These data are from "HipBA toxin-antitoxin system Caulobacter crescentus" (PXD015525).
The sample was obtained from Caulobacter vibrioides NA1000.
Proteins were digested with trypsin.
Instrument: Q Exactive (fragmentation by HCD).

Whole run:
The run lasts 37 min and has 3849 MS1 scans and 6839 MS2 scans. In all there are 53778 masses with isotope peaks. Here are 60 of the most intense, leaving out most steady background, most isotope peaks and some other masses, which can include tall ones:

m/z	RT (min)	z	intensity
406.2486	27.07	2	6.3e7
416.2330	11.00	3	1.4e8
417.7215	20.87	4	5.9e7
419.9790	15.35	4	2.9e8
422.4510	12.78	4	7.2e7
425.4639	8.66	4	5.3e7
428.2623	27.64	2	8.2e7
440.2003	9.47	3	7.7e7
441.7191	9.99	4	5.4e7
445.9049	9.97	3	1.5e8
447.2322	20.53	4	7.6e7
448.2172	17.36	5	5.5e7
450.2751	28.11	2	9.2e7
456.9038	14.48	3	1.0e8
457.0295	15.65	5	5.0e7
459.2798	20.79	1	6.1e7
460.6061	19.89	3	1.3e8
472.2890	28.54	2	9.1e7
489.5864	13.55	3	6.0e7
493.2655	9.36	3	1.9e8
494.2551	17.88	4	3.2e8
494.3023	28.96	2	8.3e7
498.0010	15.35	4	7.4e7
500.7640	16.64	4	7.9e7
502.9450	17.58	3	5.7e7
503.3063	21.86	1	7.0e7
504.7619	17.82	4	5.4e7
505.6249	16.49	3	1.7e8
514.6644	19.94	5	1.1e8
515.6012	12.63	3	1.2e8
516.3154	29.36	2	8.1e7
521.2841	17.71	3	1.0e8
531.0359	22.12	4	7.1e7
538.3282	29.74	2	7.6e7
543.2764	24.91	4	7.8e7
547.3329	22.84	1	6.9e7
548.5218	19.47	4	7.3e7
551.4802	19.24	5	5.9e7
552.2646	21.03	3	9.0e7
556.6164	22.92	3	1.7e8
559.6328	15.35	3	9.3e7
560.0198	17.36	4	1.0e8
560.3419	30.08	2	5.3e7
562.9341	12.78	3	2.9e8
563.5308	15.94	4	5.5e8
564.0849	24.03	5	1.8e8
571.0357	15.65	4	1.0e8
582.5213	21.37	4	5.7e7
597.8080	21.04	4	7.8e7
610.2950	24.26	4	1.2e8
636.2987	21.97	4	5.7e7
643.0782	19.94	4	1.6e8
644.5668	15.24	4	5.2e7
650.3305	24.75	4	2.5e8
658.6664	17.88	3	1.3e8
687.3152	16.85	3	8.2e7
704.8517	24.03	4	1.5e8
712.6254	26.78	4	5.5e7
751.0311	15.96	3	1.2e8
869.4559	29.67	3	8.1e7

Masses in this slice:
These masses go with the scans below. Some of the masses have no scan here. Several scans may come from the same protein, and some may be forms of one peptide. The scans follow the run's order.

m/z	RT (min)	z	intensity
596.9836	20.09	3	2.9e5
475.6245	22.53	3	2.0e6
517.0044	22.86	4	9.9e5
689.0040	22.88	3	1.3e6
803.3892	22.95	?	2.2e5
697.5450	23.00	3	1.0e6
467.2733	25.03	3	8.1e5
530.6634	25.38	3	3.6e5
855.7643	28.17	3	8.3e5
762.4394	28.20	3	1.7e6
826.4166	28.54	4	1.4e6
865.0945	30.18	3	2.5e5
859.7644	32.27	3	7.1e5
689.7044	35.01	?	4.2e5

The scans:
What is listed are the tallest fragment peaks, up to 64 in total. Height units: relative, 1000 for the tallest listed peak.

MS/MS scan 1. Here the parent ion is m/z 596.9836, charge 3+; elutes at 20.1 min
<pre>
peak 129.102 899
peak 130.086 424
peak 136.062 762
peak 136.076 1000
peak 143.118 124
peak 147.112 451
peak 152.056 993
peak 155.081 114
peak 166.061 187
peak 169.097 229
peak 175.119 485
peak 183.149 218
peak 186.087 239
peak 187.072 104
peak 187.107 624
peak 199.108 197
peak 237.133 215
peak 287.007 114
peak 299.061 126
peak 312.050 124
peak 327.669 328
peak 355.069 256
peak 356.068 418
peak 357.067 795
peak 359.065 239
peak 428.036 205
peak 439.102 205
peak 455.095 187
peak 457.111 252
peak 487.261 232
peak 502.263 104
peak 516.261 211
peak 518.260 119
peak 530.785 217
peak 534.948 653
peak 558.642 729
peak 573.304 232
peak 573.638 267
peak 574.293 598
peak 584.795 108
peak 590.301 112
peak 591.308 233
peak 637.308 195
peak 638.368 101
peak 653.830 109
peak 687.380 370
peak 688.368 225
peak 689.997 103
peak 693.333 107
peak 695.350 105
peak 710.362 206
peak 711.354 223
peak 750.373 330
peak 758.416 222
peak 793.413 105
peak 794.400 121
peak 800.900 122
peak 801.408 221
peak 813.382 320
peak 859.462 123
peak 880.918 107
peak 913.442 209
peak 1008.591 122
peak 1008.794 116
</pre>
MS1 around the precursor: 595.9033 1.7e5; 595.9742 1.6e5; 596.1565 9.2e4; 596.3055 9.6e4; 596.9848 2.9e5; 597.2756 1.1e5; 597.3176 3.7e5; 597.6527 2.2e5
Candidates, best first:
#1 DRRPELYTALSSGRPA (99%)
From: N-carbamoylputrescine amidase (CCNA_00212, A0A0H3C689)
Peaks accounted for: Imm-Y = 136.076, y15^3+ = 558.642, y2 = 187.107, y6 = 574.293, y7 = 687.380, b5^2+ = 327.669, prec-NH3^3+ = 591.308, y5 = 487.261, y2-H2O = 169.097, y8 = 758.416, b8^2+ = 516.261, b7-NH3 = 913.442, b5-NH3 = 637.308, y9 = 859.462, b12^2+ = 695.350, b14-NH3^2+ = 793.413

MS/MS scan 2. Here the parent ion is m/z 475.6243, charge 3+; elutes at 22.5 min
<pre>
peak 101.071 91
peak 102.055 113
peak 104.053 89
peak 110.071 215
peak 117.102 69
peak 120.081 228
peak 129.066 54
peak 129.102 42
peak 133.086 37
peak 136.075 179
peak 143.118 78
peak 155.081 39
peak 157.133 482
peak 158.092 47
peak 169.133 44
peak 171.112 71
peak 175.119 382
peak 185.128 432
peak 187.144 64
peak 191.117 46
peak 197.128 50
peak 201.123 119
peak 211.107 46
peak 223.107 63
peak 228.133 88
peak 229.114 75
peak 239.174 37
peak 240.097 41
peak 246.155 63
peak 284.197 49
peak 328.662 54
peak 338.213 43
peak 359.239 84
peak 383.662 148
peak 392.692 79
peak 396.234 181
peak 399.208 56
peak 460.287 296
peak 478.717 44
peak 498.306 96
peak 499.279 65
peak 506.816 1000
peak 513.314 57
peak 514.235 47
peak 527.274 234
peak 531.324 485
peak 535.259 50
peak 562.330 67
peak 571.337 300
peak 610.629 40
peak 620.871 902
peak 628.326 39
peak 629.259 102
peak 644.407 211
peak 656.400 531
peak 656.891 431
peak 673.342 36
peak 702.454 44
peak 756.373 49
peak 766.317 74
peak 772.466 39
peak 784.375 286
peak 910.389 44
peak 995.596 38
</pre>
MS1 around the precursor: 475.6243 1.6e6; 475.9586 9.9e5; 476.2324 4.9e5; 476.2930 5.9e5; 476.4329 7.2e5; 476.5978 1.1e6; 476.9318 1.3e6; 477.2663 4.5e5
Candidates, best first:
#1 LAVEPGRITLTVR (99%)
From: Beta sliding clamp (dnaN, B8GXP6)
Peaks accounted for: y9^2+ = 506.816, y11^2+ = 620.871, a2 = 157.133, b2 = 185.128, y1 = 175.119, y10^2+ = 571.337, internal-TV = 201.123, Imm-E = 102.055, y9-NH3^2+ = 498.306, internal-AV-CO = 143.118, internal-AV = 171.112, y10-H2O^2+ = 562.330, b3 = 284.197, y1-NH3 = 158.092, y6 = 702.454, internal-PG = 155.081, y9-NH3 = 995.596
Likely also present: RPAAMEQLATLAR, 3+, precursor 476.60. Ions: y2 = 246.155, y3 = 359.239, b4 = 396.234, y4 = 460.287, b5 = 527.274, y5 = 531.324, y6 = 644.407, y7 = 772.466, b7 = 784.375

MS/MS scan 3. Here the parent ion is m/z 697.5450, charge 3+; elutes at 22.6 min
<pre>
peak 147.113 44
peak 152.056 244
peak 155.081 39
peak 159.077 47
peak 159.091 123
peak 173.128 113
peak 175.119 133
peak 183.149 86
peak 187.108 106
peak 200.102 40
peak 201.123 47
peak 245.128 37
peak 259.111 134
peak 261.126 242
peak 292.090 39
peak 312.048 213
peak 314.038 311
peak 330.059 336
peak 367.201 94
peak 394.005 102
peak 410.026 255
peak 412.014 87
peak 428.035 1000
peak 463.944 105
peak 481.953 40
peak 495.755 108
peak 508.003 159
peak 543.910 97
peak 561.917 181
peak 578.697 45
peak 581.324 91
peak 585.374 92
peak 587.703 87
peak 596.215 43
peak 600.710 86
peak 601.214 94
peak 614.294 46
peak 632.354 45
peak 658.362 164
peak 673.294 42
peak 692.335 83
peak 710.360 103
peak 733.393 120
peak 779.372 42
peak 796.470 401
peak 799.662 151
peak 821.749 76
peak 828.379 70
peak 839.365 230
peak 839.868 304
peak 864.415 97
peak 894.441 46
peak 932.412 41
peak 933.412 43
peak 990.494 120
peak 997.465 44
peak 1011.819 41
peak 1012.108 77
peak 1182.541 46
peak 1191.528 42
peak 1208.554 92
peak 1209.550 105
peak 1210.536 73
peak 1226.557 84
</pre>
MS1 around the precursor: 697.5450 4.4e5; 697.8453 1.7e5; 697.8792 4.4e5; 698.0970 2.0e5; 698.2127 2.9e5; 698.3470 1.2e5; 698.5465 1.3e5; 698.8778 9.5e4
Candidates, best first: unassigned

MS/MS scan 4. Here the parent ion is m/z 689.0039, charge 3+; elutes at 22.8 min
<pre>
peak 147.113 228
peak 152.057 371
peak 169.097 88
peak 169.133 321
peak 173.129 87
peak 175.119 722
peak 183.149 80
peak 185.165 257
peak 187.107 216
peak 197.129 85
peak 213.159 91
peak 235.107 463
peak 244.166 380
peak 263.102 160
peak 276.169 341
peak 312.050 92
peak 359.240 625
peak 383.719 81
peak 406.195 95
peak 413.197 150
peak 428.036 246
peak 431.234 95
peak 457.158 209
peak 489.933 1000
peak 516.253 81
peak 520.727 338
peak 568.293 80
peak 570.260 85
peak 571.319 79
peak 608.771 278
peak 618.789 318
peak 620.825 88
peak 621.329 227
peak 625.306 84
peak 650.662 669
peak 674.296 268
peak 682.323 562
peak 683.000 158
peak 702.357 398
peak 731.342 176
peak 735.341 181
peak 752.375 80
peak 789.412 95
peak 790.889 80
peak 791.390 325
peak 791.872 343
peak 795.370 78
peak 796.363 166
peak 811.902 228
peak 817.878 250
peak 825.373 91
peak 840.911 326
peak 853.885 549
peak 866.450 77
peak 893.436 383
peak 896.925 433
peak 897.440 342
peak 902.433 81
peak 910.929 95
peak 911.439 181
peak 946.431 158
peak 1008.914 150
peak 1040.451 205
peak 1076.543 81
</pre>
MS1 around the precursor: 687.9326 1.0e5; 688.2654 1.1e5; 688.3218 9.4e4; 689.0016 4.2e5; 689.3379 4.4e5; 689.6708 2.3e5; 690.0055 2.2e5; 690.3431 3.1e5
Candidates, best first:
#1 DFYGDARPIRGDMPDLAR (90%)
From: Beta/gamma crystallin family protein (CCNA_01075, A0A0H3C5H4)
Peaks accounted for: y1 = 175.119, y17^3+ = 650.662, y3 = 359.240, b12^2+ = 682.323, b15^2+ = 853.885, a2 = 235.107, y6 = 702.357, y16-NH3^2+ = 893.436, y15-NH3^2+ = 811.902, b14^2+ = 796.363, b2 = 263.102, prec-H2O^3+ = 683.000, y11^2+ = 620.825, y5 = 571.319

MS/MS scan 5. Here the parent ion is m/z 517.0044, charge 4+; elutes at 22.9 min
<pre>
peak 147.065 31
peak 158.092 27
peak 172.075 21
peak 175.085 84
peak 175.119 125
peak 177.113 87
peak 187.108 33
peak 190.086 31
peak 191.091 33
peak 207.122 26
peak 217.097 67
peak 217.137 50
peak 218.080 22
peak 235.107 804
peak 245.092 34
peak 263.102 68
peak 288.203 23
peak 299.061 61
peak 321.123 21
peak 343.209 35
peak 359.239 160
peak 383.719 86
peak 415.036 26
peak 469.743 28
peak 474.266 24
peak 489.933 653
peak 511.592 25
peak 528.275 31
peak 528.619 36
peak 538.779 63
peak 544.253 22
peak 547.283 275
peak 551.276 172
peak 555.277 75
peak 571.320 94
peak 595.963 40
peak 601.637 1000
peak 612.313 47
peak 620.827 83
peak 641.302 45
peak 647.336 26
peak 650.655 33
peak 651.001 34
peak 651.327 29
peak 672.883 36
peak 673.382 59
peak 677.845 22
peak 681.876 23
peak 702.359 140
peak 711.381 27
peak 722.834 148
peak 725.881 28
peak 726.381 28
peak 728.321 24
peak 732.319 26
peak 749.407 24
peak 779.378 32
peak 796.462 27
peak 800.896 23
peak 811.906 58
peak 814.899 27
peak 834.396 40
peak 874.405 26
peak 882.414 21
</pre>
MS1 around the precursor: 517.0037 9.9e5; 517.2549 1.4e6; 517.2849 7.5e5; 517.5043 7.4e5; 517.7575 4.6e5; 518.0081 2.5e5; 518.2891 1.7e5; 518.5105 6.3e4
Same neutral mass as scan 4, in a different charge state and at about the same time. Shared peaks include that scan's b2, y1, y3, y5, y6, y11^2+ and y17^3+.
Candidates, best first:
#1 DFYGDARPIRGDMPDLAR (99%)
From: Beta/gamma crystallin family protein (CCNA_01075, A0A0H3C5H4)
Peaks accounted for: y16^3+ = 601.637, a2 = 235.107, y13^3+ = 489.933, y15^3+ = 547.283, y3 = 359.239, y6 = 702.359, y1 = 175.119, y5 = 571.320, y11^2+ = 620.827, b2 = 263.102, y15-NH3^2+ = 811.906, y11-NH3^2+ = 612.313, b2-H2O = 245.092, y17^3+ = 650.655, y14^3+ = 528.275, y13-NH3^2+ 13C = 726.381, y13-NH3^2+ = 725.881, y1-NH3 = 158.092, y8 = 874.405, y4 = 474.266

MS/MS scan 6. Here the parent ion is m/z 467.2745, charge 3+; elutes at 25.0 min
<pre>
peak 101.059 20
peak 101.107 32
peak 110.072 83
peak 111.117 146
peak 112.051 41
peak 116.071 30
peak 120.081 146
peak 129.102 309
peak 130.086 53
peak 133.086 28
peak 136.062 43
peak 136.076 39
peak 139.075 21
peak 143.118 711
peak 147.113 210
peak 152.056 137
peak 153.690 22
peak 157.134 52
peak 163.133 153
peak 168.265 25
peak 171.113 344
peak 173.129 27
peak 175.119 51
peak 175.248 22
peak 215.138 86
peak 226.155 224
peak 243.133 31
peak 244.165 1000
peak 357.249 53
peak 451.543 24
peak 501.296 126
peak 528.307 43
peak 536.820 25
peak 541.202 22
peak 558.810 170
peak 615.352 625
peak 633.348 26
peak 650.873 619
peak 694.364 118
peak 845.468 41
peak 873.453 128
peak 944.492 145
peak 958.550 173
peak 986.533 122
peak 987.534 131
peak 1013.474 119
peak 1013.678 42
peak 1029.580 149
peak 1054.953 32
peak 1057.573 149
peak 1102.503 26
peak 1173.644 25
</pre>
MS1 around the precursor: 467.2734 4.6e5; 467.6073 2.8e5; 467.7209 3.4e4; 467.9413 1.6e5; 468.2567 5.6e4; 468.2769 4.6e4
Candidates, best first:
#1 VALDRFGLGNLPK (99%)
From: Zinc-dependent metalloprotease, MMP subfamily 2 (CCNA_03467, A0A0H3CF07)
Peaks accounted for: y2 = 244.165, a2 = 143.118, y11^2+ = 615.352, y12^2+ = 650.873, b2 = 171.113, y1-H2O = 129.102, y2-H2O = 226.155, y1 = 147.113, y10^2+ = 558.810, Imm-F = 120.081, y9^2+ = 501.296, y1-NH3 = 130.086, y3 = 357.249, y5 = 528.307, Imm-K = 101.107

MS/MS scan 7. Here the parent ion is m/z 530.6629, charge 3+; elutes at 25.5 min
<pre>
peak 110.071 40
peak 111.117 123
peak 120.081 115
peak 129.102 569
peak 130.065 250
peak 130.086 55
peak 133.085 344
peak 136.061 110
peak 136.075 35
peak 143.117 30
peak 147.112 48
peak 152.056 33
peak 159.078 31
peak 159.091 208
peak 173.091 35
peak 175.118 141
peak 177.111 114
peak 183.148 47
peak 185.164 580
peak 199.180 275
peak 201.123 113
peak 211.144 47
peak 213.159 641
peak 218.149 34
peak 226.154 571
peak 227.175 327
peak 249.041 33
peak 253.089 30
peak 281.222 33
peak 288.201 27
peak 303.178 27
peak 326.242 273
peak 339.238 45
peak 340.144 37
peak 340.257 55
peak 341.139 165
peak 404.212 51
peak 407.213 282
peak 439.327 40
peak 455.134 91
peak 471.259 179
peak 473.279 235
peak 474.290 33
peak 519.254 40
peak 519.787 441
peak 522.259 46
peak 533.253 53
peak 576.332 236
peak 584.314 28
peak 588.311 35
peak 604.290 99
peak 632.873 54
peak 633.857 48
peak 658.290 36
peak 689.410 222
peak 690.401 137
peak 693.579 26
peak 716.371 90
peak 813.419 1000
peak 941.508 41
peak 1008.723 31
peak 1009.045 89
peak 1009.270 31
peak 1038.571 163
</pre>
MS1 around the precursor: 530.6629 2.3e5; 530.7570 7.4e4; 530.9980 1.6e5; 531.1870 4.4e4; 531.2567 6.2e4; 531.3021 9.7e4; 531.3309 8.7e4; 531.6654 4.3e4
Candidates, best first:
#1 VLLLLPKPGADGIAGR (99%)
From: Zinc-dependent metalloprotease, MMP subfamily 2 (CCNA_03467, A0A0H3CF07)
Peaks accounted for: y9 = 813.419, b2 = 213.159, a2 = 185.164, internal-PK = 226.154, y11^2+ = 519.787, internal-LL = 227.175, y9^2+ = 407.213, internal-LL-CO = 199.180, b3 = 326.242, y12^2+ = 576.332, y5 = 473.279, y14^2+ = 689.410, y10^2+ = 471.259, y11 = 1038.571, y1 = 175.118, y8 = 716.371, internal-LLL = 340.257, y13^2+ = 632.873, internal-LP-CO = 183.148, internal-LP = 211.144, internal-LPK = 339.238, y10 = 941.508, b4 = 439.327, y6 = 588.311, y3 = 303.178

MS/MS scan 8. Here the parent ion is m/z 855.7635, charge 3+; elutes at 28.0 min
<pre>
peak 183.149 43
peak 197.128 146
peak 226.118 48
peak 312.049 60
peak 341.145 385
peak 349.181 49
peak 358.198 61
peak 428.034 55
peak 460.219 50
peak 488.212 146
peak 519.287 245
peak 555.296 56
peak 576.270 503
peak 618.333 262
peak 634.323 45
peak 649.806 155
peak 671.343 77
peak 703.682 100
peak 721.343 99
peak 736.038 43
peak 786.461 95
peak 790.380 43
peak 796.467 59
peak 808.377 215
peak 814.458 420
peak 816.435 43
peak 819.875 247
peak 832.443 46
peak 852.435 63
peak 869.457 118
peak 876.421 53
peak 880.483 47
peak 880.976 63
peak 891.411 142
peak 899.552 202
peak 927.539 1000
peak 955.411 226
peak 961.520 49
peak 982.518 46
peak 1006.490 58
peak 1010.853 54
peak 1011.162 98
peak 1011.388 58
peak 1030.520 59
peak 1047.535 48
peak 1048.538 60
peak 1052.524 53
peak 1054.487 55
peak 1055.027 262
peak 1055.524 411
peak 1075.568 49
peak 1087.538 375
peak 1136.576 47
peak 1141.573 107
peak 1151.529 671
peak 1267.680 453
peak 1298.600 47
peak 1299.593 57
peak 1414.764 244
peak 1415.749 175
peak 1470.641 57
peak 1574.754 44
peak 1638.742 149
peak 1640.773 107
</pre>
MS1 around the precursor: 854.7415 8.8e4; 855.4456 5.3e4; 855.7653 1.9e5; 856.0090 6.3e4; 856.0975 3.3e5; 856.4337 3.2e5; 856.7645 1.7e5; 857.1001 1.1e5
Candidates, best first:
#1 SRFNLPVLPAGDFPVM[+15.9949]SSDGLSSR (99%)
From: Beta sliding clamp (dnaN, B8GXP6)
Peaks accounted for: b8 = 927.539, y11 = 1151.529, y11^2+ = 576.270, b12 = 1267.680, b7 = 814.458, internal-PAGD = 341.145, y11-CH4SO = 1087.538, b5 = 618.333, y16^2+ = 819.875, y5 = 519.287, b13 = 1414.764, y9 = 955.411, y8 = 808.377, y12^2+ = 649.806, y16 = 1638.742, internal-PV = 197.128, internal-PAGDF = 488.212, y9-CH4SO = 891.411, y7 = 721.343, a7 = 786.461, b6^2+ = 358.198, y12 13C = 1299.593, y14 = 1470.641, y10 = 1054.487, b20^2+ = 1052.524, y17^2+ = 876.421, y3 = 349.181, internal-PAG = 226.118, y12 = 1298.600, y6 = 634.323, y8-H2O = 790.380

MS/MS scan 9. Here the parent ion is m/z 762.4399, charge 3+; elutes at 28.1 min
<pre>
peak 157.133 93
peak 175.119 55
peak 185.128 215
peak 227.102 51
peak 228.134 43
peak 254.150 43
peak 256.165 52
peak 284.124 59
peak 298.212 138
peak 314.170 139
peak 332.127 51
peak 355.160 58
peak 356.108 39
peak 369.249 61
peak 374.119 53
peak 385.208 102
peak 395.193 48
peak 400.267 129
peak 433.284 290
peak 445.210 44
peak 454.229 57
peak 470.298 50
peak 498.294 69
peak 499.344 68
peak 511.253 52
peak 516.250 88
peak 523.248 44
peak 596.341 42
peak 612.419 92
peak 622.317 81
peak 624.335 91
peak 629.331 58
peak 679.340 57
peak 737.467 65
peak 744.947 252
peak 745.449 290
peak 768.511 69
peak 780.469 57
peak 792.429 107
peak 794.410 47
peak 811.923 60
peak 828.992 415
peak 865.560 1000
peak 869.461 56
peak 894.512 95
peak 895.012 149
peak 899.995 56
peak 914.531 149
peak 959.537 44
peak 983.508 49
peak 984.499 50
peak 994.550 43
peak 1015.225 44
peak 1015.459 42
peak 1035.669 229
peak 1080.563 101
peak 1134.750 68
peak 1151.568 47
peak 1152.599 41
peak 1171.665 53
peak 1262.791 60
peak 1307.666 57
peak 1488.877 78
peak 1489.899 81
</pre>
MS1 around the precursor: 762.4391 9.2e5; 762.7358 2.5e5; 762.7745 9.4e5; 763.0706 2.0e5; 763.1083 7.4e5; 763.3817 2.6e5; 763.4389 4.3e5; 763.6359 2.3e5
Candidates, best first:
#1 LALAEMPAPEGAVGIPGVIVPRK (99%)
From: Beta sliding clamp (dnaN, B8GXP6)
Peaks accounted for: y8 = 865.560, y17^2+ = 828.992, y8^2+ = 433.284, y15^2+ 13C = 745.449, y15^2+ = 744.947, y10 = 1035.669, b2 = 185.128, y18^2+ 13C = 895.012, internal-LAE = 314.170, b3 = 298.212, y3 = 400.267, internal-ALAE = 385.208, y18^2+ = 894.512, a2 = 157.133, y5 = 612.419, y15 = 1488.877, b5 = 498.294, y7 = 768.511, b4 = 369.249, y13 = 1262.791, internal-PEG = 284.124, b6 = 629.331, internal-APEG = 355.160, b14 = 1307.666, internal-PEGAV = 454.229, y16^2+ = 780.469, internal-ALA = 256.165, internal-PEGAVG = 511.253, internal-PE = 227.102, internal-AEM = 332.127, a5 = 470.298, internal-PAPE = 395.193, b12 = 1151.568, internal-LAEM = 445.210, internal-PAPEGA = 523.248, y20^2+ = 994.550, internal-GAV = 228.134, internal-PGV = 254.150

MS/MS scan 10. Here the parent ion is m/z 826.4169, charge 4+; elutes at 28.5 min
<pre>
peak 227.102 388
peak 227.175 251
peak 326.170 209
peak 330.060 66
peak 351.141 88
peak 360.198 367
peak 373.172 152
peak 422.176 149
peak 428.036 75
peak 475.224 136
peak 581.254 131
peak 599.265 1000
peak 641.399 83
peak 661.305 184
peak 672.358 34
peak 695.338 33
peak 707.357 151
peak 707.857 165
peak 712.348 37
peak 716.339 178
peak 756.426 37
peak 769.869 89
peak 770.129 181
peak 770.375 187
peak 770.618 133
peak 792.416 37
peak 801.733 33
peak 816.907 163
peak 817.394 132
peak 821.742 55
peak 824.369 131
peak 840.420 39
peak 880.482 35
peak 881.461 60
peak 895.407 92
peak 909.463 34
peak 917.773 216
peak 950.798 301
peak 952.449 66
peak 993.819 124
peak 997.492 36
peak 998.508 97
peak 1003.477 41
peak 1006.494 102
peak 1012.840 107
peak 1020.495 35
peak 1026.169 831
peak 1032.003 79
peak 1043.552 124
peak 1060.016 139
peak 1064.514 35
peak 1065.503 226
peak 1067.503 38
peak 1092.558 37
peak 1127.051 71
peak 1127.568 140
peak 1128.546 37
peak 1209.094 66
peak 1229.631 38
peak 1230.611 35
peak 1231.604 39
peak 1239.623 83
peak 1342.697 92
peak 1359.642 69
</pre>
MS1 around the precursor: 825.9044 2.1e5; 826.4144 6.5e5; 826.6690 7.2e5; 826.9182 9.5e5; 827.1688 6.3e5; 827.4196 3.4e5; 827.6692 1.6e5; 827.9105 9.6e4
Candidates, best first: unknown

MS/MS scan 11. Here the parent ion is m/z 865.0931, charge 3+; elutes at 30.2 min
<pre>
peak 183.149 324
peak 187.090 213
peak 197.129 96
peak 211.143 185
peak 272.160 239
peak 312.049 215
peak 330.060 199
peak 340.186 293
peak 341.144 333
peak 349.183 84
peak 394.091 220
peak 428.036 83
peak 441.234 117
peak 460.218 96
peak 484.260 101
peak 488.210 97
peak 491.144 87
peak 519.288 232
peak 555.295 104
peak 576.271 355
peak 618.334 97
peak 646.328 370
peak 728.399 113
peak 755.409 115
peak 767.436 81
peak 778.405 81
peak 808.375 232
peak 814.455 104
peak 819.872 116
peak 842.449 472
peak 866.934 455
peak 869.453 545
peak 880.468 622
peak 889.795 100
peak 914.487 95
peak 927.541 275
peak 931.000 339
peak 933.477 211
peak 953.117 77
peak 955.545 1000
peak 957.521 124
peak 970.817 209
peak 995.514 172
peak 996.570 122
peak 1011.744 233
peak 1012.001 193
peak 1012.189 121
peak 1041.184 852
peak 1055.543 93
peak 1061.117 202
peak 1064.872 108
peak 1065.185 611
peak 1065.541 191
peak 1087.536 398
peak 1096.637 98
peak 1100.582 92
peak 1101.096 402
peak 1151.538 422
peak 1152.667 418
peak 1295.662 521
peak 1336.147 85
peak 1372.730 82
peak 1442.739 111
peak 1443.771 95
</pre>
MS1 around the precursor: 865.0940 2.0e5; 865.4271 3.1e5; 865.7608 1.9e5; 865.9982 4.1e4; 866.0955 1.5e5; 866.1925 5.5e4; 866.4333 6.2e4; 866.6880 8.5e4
Candidates, best first: no peptide assigned

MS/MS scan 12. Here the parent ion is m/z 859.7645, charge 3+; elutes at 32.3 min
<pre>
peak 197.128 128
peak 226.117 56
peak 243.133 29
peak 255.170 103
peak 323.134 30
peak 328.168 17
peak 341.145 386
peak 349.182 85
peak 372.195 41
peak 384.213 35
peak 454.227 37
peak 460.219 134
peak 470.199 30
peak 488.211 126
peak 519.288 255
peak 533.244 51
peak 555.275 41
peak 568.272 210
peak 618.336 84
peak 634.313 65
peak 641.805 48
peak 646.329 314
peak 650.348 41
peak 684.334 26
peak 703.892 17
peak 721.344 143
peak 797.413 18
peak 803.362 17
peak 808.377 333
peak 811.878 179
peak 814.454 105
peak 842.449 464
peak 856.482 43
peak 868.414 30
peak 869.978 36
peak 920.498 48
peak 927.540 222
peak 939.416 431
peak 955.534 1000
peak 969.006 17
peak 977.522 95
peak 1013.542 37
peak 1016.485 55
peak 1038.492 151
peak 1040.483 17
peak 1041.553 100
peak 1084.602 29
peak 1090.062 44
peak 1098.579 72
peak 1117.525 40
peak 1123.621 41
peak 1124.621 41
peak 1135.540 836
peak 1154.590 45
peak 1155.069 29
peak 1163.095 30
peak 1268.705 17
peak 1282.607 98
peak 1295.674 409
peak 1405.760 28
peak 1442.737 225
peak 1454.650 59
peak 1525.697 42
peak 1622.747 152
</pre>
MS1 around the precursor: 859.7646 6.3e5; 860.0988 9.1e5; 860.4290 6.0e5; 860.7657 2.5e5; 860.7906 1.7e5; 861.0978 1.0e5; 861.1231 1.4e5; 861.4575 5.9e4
Compared with scan 8, the neutral mass is about 12.00 Da heavier. Recurring here: scan 8's y3, y5, y6, y7 and y8.
Candidates, best first:
#1 [+27.9949]-SRFNLPVLPAGDFPVMSSDGLSSR (70%)
From: Beta sliding clamp (dnaN, B8GXP6), if the peptide is right
Peaks accounted for: b8 = 955.534, y11 = 1135.540, b7 = 842.449, y9 = 939.416, b12 = 1295.674, internal-PAGD = 341.145, y8 = 808.377, b5 = 646.329, y5 = 519.288, b13 = 1442.737, a8 = 927.540, y11^2+ = 568.272, y16^2+ = 811.878, y16 = 1622.747, y10 = 1038.492, y7 = 721.344, internal-PV = 197.128, internal-PAGDF = 488.211, a7 = 814.454, y12 = 1282.607, y3 = 349.182, a5 = 618.336, y6 = 634.313, y14 = 1454.650, internal-PAG = 226.117, b4 = 533.244, y12^2+ = 641.805, y15 = 1525.697, b6^2+ = 372.195, b10 13C = 1124.621, b10 = 1123.621, y11-H2O = 1117.525, y17^2+ = 868.414, internal-PVM = 328.168, y16-NH3^2+ = 803.362

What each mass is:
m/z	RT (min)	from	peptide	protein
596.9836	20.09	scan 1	DRRPELYTALSSGRPA	N-carbamoylputrescine amidase (A0A0H3C689)
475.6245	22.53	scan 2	LAVEPGRITLTVR	dnaN
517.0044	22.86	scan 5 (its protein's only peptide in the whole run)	DFYGDARPIRGDMPDLAR	Beta/gamma crystallin family protein (A0A0H3C5H4) (rests on one peptide)
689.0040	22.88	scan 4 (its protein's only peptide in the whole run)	DFYGDARPIRGDMPDLAR	Beta/gamma crystallin family protein (A0A0H3C5H4) (rests on one peptide)
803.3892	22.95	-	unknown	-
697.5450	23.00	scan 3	unknown	-
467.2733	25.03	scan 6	VALDRFGLGNLPK	Zinc-dependent metalloprotease, MMP subfamily 2 (A0A0H3CF07)
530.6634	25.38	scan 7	VLLLLPKPGADGIAGR	Zinc-dependent metalloprotease, MMP subfamily 2 (A0A0H3CF07)
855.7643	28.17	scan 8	SRFNLPVLPAGDFPVM[+15.9949]SSDGLSSR	dnaN
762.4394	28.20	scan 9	LALAEMPAPEGAVGIPGVIVPRK	dnaN
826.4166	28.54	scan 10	unknown	-
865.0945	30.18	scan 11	unknown	-
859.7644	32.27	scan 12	[+27.9949]-SRFNLPVLPAGDFPVMSSDGLSSR (uncertain)	dnaN, if the peptide is right
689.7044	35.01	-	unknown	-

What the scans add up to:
- Scans 2, 8 and 9: 3 peptides of Beta sliding clamp (dnaN, B8GXP6). These scans cover residues 105-128, 182-204 and 289-301 of its 372 residues. Scan 12 may belong here too.
- Scans 6 and 7: 2 peptides of Zinc-dependent metalloprotease, MMP subfamily 2 (CCNA_03467, A0A0H3CF07). These scans cover residues 61-76 and 557-569 of its 834 residues.